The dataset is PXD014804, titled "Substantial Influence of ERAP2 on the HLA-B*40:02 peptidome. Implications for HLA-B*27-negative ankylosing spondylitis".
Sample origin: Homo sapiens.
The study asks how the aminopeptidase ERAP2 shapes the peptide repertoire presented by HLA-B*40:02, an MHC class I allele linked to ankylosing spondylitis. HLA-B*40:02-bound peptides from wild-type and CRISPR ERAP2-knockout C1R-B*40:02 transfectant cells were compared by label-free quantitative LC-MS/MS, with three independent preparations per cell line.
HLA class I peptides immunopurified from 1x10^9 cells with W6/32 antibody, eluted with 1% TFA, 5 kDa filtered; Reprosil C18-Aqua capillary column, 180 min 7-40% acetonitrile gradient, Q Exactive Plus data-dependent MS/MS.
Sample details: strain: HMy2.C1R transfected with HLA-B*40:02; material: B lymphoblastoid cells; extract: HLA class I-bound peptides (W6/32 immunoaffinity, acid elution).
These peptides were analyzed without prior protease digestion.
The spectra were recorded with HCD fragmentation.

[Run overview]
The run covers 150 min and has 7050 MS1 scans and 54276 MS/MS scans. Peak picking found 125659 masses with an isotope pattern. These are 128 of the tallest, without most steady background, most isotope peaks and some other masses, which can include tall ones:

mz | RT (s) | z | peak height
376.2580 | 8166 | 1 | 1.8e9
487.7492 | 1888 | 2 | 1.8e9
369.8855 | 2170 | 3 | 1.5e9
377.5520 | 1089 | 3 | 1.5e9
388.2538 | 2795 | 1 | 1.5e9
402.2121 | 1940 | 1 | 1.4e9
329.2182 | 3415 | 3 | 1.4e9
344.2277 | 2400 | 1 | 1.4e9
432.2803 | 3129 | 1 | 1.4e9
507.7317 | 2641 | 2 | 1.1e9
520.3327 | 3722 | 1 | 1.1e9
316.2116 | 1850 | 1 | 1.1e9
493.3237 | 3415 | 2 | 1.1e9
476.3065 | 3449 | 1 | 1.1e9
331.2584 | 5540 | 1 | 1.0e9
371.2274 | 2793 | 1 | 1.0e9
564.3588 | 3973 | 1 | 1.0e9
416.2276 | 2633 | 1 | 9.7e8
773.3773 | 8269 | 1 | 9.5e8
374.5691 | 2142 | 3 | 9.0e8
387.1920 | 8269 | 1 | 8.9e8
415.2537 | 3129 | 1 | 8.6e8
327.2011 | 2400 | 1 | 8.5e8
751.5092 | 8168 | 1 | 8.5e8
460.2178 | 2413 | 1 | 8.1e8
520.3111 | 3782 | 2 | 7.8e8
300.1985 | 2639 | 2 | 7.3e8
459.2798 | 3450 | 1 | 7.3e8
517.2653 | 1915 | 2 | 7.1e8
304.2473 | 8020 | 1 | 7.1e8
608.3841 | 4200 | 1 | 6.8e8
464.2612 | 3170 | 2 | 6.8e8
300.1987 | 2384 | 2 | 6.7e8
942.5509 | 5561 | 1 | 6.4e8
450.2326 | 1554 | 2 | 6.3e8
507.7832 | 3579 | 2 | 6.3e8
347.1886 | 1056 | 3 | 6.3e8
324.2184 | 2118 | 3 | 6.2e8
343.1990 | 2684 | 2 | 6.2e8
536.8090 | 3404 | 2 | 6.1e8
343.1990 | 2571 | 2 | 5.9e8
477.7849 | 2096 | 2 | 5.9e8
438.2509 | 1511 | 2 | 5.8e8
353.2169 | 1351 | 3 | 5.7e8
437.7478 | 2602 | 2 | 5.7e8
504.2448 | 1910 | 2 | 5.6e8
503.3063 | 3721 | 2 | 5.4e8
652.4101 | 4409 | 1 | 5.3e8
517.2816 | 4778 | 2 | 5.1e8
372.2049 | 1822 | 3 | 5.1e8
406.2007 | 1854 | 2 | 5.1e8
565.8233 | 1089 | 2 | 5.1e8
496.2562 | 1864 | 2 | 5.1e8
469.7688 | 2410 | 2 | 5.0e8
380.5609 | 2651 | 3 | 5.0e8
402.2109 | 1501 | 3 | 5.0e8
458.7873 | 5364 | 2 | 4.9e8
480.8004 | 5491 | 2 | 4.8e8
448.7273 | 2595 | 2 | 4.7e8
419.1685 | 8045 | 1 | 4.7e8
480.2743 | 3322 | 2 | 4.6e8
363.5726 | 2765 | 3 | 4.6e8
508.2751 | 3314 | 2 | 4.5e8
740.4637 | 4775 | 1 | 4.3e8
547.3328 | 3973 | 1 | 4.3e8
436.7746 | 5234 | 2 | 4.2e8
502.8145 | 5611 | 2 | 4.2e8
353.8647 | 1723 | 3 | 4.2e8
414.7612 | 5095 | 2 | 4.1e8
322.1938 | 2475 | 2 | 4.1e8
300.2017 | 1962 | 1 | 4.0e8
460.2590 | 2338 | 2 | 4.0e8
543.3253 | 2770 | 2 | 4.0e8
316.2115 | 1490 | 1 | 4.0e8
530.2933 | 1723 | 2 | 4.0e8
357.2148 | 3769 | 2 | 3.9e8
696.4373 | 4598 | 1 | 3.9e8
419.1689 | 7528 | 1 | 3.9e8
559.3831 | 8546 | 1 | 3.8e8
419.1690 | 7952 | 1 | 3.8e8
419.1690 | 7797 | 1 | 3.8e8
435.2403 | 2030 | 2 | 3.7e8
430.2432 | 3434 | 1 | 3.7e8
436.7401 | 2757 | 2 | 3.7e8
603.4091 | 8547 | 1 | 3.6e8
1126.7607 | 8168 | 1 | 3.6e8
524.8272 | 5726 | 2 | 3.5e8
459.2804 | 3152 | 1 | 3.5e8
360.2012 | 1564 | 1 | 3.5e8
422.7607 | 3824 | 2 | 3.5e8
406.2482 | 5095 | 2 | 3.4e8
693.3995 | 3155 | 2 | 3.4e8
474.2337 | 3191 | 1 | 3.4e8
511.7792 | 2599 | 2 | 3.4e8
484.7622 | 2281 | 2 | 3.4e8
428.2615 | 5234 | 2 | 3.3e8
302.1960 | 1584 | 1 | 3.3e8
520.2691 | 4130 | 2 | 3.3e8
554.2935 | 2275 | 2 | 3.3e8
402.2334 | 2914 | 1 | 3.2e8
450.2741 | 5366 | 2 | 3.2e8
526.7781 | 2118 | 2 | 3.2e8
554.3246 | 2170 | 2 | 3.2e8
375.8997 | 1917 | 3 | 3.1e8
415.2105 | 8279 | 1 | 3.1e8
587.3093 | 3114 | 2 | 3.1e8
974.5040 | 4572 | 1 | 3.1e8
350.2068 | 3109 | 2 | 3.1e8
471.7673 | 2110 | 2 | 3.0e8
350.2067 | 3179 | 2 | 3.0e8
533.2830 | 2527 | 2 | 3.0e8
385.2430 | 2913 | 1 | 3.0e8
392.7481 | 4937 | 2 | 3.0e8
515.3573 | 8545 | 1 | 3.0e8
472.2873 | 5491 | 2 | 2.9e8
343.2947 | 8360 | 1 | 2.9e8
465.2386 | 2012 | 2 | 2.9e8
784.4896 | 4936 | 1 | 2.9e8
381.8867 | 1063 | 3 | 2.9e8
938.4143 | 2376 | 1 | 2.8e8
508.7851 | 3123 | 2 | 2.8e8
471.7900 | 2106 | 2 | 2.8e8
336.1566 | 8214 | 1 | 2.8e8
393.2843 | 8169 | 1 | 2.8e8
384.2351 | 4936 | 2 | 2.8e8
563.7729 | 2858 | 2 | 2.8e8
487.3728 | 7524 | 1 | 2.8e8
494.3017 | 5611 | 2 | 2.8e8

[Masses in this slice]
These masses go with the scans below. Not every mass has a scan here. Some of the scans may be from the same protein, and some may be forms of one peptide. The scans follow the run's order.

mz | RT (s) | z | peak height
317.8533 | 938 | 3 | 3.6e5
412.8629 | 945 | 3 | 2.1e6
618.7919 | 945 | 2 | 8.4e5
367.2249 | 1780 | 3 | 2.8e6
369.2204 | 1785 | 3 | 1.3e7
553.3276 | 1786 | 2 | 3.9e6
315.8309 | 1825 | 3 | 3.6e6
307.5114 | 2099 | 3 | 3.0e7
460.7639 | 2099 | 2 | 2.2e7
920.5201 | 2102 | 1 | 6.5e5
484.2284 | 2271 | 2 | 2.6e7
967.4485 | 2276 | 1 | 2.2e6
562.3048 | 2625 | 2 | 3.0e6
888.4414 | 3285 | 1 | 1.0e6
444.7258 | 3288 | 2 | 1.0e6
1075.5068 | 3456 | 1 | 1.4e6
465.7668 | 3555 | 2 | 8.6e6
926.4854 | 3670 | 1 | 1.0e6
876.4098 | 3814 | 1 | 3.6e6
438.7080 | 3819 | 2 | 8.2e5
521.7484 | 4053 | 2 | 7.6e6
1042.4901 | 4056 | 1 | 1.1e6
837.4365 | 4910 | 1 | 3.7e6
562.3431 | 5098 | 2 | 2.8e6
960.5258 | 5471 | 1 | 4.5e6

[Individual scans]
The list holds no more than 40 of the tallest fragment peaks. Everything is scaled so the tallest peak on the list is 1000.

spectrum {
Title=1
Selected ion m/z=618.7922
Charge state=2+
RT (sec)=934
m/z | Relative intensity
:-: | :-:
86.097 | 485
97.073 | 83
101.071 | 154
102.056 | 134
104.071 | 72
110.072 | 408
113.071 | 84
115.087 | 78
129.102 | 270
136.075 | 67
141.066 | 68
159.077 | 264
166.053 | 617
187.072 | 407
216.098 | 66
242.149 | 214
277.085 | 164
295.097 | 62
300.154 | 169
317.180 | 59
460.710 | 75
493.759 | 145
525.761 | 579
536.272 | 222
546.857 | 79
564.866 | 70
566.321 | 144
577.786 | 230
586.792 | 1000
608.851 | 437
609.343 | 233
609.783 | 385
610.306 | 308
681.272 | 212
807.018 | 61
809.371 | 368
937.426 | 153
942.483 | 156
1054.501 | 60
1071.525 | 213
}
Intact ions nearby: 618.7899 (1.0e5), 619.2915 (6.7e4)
Candidate sequences:
1. GELQKKEEEM[+15.9949], probability 99%
Matched peaks:
86.097 L/I immonium
101.071 Q immonium
102.056 E immonium
159.077 a2
166.053 y1
187.072 b2
242.149 int LQ
277.085 y2-H2O
295.097 y2
300.154 b3
460.710 y7-NH3^2+
493.759 y8-CH4SO^2+
525.761 y8^2+
536.272 b9^2+
586.792 precursor-CH4SO^2+
609.783 precursor-H2O^2+
681.272 y5
809.371 y6
937.426 y7
942.483 b8
1054.501 b9-NH3
1071.525 b9

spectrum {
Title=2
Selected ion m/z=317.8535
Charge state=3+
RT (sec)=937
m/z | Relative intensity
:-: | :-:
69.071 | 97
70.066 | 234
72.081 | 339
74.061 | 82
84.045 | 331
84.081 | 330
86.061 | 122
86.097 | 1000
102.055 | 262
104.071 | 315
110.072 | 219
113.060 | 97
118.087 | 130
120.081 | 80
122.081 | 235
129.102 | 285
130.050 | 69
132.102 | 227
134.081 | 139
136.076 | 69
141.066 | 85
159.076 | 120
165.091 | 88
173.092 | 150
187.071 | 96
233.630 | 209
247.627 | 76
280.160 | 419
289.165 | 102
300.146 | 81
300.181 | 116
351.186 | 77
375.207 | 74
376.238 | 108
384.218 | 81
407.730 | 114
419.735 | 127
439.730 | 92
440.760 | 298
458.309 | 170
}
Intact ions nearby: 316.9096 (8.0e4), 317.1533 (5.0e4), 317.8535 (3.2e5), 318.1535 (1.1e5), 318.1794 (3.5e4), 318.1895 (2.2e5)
Candidate sequences:
1. AERHARVL, probability 99%
Matched peaks:
72.081 V immonium
84.045 E-H2O immonium
86.097 L/I immonium
102.055 E immonium
110.072 H immonium
132.102 y1
173.092 a2
247.627 b4^2+
376.238 y6^2+
440.760 y7^2+
458.309 y4

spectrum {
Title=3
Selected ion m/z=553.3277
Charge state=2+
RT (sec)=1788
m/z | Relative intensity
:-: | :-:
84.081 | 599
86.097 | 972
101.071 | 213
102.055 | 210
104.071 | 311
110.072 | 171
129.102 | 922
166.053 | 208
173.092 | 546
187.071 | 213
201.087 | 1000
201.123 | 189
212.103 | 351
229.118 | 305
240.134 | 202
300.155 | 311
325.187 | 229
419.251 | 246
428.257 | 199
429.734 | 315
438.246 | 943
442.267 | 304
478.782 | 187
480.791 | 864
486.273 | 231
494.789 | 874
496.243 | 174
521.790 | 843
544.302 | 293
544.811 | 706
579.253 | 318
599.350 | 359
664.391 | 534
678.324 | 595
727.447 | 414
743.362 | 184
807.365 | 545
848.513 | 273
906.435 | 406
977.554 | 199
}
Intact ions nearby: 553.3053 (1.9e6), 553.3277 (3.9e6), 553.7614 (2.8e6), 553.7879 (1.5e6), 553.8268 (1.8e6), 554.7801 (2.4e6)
Candidate sequences:
1. KELRHPNIV, probability 99%
Matched peaks:
84.081 K-NH3 immonium
86.097 L/I immonium
102.055 E immonium
110.072 H immonium
240.134 b2-H2O
325.187 int PNI
429.734 b7-NH3^2+
438.246 b7^2+
442.267 y4
486.273 b8-NH3^2+
494.789 b8^2+
544.811 precursor-NH3^2+
664.391 b5
848.513 y7
977.554 y8

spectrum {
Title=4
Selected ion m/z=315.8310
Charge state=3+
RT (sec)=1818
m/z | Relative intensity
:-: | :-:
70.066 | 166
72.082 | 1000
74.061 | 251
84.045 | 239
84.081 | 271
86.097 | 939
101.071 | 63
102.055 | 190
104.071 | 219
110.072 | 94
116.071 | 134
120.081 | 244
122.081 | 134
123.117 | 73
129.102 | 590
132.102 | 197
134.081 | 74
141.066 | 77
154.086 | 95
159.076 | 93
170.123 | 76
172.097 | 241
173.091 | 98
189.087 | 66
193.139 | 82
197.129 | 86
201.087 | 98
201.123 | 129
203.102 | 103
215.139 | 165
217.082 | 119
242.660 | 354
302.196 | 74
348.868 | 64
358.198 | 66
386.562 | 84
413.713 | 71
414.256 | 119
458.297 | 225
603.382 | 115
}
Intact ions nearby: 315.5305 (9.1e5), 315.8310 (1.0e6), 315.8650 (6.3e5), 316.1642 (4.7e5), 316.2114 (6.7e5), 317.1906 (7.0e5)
Candidate sequences:
1. TEFQGHKV, probability 50%
Matched peaks:
72.082 V immonium
74.061 a1
84.045 E-H2O immonium
84.081 K-NH3 immonium
101.071 Q immonium
102.055 E immonium
110.072 H immonium
120.081 F immonium
203.102 a2
358.198 y6^2+
413.713 y7-H2O^2+

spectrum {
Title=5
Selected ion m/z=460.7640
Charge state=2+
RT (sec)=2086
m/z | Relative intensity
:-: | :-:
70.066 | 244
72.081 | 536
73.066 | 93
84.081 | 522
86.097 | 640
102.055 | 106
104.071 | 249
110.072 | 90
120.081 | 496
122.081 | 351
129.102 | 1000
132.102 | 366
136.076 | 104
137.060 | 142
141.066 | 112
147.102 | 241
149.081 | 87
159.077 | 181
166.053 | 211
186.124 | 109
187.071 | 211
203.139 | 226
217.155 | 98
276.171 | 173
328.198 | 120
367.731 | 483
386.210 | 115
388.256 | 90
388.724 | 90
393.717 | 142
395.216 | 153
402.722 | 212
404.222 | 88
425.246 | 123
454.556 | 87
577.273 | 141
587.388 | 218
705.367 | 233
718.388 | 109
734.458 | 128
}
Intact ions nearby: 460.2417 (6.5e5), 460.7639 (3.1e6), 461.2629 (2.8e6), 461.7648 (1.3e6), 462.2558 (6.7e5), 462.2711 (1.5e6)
Candidate sequences:
1. ADFKAGKAL, probability 99%
Matched peaks:
84.081 K-NH3 immonium
86.097 L/I immonium
120.081 F immonium
132.102 y1
159.077 a2
187.071 b2
203.139 y2
328.198 int AGKA
367.731 y7^2+
386.210 b8-H2O^2+
388.256 y4
395.216 b8^2+
425.246 y8^2+
587.388 y6
718.388 b7
734.458 y7

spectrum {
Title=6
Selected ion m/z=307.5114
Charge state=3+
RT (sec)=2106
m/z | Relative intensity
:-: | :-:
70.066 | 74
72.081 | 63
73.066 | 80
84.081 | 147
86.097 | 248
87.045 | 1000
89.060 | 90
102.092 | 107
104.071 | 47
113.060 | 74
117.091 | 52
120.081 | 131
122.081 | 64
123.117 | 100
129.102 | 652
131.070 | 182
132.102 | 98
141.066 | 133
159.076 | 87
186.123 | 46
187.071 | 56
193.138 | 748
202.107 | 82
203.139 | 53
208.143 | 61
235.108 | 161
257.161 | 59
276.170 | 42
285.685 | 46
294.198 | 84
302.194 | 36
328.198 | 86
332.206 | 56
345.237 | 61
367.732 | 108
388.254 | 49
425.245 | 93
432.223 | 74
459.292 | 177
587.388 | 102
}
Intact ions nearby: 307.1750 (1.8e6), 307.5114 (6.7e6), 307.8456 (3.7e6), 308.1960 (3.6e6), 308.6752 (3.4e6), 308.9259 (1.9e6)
Same neutral mass as scan 5, at another charge and at about the same time. The peaks in common include scan 5's b2, y1, y2, y4, y6, y7^2+ and y8^2+.
Candidate sequences:
1. ADFKAGKAL, probability 99%
Matched peaks:
84.081 K-NH3 immonium
86.097 L/I immonium
120.081 F immonium
132.102 y1
159.076 a2
187.071 b2
203.139 y2
257.161 int KAG
285.685 y6-NH3^2+
294.198 y6^2+
328.198 int AGKA
367.732 y7^2+
388.254 y4
425.245 y8^2+
459.292 y5
587.388 y6

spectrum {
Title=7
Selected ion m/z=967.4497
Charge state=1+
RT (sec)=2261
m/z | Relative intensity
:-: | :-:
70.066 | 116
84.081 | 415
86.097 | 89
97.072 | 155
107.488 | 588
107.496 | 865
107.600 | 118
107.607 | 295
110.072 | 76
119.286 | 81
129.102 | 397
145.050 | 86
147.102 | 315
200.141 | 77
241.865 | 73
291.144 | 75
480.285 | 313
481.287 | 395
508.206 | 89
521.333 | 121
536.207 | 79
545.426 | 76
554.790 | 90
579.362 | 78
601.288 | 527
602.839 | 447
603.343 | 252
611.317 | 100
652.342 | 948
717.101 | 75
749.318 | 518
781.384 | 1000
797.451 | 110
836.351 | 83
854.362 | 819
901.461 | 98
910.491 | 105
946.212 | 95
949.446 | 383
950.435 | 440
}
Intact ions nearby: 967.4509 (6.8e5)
Candidate sequences:
1. GEEGYGRSL, probability 98%
Matched peaks:
86.097 L/I immonium
508.206 a5
536.207 b5
652.342 y6
749.318 b7
781.384 y7
836.351 b8
949.446 precursor-H2O
950.435 precursor-NH3

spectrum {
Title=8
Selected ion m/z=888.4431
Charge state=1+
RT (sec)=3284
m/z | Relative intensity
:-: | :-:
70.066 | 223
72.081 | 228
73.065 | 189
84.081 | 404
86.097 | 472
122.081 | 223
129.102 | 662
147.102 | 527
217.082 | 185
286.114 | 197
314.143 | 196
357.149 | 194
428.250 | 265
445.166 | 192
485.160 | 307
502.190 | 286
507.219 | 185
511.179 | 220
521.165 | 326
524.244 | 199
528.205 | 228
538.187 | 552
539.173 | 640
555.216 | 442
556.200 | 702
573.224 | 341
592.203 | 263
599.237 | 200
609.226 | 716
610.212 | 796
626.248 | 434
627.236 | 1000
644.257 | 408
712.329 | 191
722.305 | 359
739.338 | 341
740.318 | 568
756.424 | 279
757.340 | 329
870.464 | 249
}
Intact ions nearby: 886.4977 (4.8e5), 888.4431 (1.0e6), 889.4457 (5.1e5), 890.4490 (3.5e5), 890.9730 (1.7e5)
Candidate sequences:
1. SENNGAALL, probability 99%
Matched peaks:
86.097 L/I immonium
217.082 b2
286.114 int NNG
314.143 int NGAA
357.149 int NNGA
445.166 b4
485.160 b5-NH3
502.190 b5
555.216 b6-H2O
556.200 b6-NH3
573.224 b6
626.248 b7-H2O
627.236 b7-NH3
644.257 b7
739.338 b8-H2O
740.318 b8-NH3
757.340 b8

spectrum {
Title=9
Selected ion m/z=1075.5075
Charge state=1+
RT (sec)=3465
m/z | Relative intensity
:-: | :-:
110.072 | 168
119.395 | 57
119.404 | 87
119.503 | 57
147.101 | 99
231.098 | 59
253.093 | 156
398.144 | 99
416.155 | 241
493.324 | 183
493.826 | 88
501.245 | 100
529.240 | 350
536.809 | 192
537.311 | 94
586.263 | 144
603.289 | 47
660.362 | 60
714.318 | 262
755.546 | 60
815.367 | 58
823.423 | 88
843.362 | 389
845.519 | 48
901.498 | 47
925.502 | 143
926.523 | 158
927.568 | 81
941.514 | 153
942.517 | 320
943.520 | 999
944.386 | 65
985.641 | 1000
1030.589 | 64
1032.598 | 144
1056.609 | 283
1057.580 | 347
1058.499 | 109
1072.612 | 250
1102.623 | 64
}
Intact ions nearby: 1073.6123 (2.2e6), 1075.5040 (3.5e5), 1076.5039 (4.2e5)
Candidate sequences:
1. HDYLGQETL, probability 99%
Matched peaks:
110.072 H immonium
253.093 b2
416.155 b3
501.245 a4
529.240 b4
586.263 b5
660.362 y6
714.318 b6
815.367 a7
823.423 y7
843.362 b7

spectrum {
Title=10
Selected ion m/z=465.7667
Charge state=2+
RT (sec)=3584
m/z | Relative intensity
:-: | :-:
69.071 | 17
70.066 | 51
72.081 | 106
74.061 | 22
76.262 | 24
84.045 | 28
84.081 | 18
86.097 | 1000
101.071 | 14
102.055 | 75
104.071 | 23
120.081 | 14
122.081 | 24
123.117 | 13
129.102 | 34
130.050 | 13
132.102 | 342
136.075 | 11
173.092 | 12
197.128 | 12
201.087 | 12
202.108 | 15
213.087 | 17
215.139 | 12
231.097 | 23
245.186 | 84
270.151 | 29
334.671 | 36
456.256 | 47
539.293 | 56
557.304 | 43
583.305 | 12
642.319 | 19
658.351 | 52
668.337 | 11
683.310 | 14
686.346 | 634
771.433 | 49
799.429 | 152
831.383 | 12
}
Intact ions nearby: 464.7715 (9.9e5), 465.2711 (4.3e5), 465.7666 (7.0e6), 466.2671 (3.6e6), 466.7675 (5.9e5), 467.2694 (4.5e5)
Candidate sequences:
1. REAVTEIL, probability 70%
2. TPTRTEII, probability 20%
Different peptides fit this precursor.
Matched peaks, assuming the first:
72.081 V immonium
74.061 T immonium
84.045 E-H2O immonium
86.097 L/I immonium
102.055 E immonium
132.102 y1
173.092 int EA-CO
201.087 int EA
213.087 int TE-H2O
231.097 int TE
245.186 y2
270.151 b5-H2O^2+
334.671 b6-H2O^2+
456.256 b4
539.293 b5-H2O
557.304 b5
658.351 a6
668.337 b6-H2O
686.346 b6
771.433 a7
799.429 b7

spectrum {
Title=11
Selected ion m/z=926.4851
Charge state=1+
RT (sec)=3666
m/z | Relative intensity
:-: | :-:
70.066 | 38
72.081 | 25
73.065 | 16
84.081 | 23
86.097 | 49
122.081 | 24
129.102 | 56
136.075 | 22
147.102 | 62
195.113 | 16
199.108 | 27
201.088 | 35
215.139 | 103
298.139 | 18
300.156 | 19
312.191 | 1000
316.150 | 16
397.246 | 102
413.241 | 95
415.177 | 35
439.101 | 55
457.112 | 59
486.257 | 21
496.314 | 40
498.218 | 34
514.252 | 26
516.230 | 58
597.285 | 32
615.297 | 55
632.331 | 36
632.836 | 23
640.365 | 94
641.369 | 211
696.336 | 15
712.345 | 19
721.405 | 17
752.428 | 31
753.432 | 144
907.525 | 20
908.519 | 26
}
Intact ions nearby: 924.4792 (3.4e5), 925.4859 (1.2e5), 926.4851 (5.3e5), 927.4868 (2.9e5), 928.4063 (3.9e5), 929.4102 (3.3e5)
Candidate sequences:
1. AEVDVTPPV, probability 99%
Matched peaks:
70.066 P immonium
72.081 V immonium
195.113 int PP
199.108 int TP
201.088 b2
215.139 y2
298.139 int DVT-H2O
300.156 b3
312.191 y3
316.150 int DVT
413.241 y4
415.177 b4
486.257 a5
514.252 b5
597.285 b6-H2O
615.297 b6
712.345 b7

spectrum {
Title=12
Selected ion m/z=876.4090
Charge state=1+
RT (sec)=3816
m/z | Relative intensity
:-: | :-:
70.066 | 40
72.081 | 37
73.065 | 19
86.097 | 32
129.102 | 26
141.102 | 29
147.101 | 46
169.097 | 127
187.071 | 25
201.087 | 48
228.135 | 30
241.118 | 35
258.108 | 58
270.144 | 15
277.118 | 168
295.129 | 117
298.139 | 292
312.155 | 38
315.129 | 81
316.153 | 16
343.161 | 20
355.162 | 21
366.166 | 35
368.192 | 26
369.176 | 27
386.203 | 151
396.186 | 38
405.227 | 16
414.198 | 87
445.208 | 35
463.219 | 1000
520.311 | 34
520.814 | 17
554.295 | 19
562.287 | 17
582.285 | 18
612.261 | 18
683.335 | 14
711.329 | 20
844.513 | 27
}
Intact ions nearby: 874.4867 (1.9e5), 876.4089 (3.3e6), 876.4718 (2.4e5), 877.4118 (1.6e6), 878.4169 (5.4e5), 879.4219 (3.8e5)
Candidate sequences:
1. GEAGVPAEF, probability 99%
Matched peaks:
70.066 P immonium
72.081 V immonium
141.102 int PA-CO
169.097 int PA
187.071 b2
201.087 int EA
228.135 int AGV
258.108 b3
277.118 y2-H2O
295.129 y2
298.139 int PAE
315.129 b4
366.166 y3
386.203 a5
396.186 b5-H2O
414.198 b5
445.208 y4-H2O
463.219 y4
554.295 a7
562.287 y5
582.285 b7
683.335 a8
711.329 b8

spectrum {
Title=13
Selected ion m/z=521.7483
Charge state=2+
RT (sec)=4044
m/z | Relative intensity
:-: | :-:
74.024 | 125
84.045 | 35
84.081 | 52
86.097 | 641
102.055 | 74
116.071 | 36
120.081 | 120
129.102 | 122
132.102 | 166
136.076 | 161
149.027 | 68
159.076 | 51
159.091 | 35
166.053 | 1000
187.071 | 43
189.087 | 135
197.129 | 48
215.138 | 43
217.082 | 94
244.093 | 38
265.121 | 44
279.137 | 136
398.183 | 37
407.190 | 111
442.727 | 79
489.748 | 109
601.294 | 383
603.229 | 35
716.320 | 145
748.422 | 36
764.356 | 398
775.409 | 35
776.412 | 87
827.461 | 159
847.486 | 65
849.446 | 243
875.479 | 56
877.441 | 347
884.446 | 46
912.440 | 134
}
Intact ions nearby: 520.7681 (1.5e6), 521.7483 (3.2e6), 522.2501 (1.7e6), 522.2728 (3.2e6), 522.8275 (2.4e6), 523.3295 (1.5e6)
Candidate sequences:
1. TERVDYLM[+15.9949], probability 40%
2. RDLTDYLM[+15.9949], probability 30%
Different peptides fit this precursor.
Matched peaks, assuming the first:
84.045 E-H2O immonium
86.097 L/I immonium
102.055 E immonium
136.076 Y immonium
166.053 y1
215.138 y2-CH4SO
279.137 y2
489.748 precursor-CH4SO^2+
601.294 b5
764.356 b6
849.446 a7
877.441 b7

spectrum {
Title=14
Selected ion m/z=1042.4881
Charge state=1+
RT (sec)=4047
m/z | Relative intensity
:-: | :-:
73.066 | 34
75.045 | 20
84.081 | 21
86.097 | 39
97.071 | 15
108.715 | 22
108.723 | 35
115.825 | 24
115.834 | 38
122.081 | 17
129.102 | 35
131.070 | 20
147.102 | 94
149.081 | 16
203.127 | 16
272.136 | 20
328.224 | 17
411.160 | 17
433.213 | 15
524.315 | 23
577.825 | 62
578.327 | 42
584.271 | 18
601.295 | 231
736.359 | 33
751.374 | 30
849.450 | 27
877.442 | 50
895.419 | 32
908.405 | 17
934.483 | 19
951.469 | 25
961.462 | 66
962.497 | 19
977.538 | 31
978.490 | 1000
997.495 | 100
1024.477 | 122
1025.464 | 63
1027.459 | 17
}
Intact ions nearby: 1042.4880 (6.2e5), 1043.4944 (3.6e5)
Candidate sequences:
1. RDLTDYLM[+15.9949], probability 85%
Matched peaks:
86.097 L/I immonium
272.136 b2
584.271 b5-NH3
601.295 b5
849.450 a7
877.442 b7
978.490 precursor-CH4SO
1024.477 precursor-H2O
1025.464 precursor-NH3

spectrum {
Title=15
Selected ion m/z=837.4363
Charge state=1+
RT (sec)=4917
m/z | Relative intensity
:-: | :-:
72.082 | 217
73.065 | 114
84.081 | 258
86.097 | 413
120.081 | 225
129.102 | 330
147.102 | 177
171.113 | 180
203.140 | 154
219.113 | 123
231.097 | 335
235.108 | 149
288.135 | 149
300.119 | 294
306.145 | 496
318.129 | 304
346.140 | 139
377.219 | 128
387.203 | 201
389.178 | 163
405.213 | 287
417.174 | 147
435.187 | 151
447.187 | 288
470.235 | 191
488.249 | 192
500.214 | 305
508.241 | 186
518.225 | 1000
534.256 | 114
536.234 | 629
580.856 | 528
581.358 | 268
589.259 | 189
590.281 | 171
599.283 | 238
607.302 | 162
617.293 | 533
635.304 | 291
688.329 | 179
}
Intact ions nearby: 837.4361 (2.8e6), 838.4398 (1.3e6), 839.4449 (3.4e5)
Candidate sequences:
1. TESFAVAL, probability 65%
2. TFGETVAL, probability 30%
Different peptides fit this precursor.
Matched peaks, assuming the first:
72.082 V immonium
86.097 L/I immonium
120.081 F immonium
171.113 int AV
203.140 y2
219.113 int FA
231.097 b2
235.108 int SF
288.135 int SFA-H2O
306.145 int SFA
318.129 b3
405.213 int SFAV
435.187 int ESFA
447.187 b4-H2O
508.241 a5
518.225 b5-H2O
536.234 b5
617.293 b6-H2O
635.304 b6
688.329 b7-H2O

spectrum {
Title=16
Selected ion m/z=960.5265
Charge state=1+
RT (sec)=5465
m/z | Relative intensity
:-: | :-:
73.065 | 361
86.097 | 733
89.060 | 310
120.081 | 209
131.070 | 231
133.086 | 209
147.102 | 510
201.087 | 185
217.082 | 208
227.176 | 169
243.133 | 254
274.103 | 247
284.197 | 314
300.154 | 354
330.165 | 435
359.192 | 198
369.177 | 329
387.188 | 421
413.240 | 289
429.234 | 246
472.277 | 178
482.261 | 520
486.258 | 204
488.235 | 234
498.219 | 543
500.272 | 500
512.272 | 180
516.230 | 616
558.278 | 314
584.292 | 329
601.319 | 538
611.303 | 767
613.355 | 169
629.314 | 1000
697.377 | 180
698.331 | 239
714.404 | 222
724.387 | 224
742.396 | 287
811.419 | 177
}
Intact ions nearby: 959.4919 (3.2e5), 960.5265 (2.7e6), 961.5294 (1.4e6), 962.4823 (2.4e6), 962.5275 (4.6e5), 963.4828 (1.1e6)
Candidate sequences:
1. IESEGLLSL, probability 90%
2. IESGELLSL, probability 10%
These differ by one swap of neighbours.
Matched peaks, assuming the first:
86.097 L/I immonium
243.133 b2
274.103 int SEG
284.197 int GLL
300.154 int EGL
330.165 b3
387.188 int SEGL
413.240 int EGLL
488.235 a5
498.219 b5-H2O
516.230 b5
601.319 a6
611.303 b6-H2O
613.355 y6-H2O
629.314 b6
714.404 a7
724.387 b7-H2O
742.396 b7
811.419 b8-H2O

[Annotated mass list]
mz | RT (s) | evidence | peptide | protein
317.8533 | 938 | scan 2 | AERHARVL | ARHGEF17
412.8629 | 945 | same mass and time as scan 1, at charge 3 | GELQKKEEEM[+15.9949] | SEPTIN6 (or a close relative)
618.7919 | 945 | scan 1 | GELQKKEEEM[+15.9949] | SEPTIN6 (or a close relative)
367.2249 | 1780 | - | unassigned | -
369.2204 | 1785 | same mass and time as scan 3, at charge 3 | KELRHPNIV | CDK1
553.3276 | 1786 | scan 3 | KELRHPNIV | CDK1
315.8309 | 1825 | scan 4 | TEFQGHKV (uncertain) | ZBTB6, if the peptide is right
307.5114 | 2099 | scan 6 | ADFKAGKAL | ZC3H15
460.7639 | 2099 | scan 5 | ADFKAGKAL | ZC3H15
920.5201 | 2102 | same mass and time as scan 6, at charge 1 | ADFKAGKAL | ZC3H15
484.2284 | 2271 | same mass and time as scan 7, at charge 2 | GEEGYGRSL | ANAPC5
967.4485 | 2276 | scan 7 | GEEGYGRSL | ANAPC5
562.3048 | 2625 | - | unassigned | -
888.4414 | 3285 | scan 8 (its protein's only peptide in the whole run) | SENNGAALL | RAB3GAP2 (rests on one peptide)
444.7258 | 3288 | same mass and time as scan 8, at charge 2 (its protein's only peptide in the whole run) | SENNGAALL | RAB3GAP2 (rests on one peptide)
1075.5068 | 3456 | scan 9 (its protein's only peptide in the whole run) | HDYLGQETL | FZD6 (rests on one peptide)
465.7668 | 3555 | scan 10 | REAVTEIL (uncertain) | TSN, if the peptide is right
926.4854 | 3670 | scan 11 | AEVDVTPPV | ARHGEF17
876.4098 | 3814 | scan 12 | GEAGVPAEF | FLNB
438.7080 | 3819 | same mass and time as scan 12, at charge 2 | GEAGVPAEF | FLNB
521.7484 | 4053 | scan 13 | TERVDYLM[+15.9949] (only a guess) | USP13, if the peptide is right
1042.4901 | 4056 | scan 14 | RDLTDYLM[+15.9949] | ACTG1 (or a close relative)
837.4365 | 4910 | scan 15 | TESFAVAL (uncertain) | ANAPC5, if the peptide is right
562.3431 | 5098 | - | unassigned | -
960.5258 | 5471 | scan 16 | IESEGLLSL | MRPS27

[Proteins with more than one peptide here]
- Scans 2 and 11: 2 peptides of Rho guanine nucleotide exchange factor 17 (ARHGEF17, Q96PE2). These scans cover residues 1261-1268 and 1895-1903 of its 2063 residues.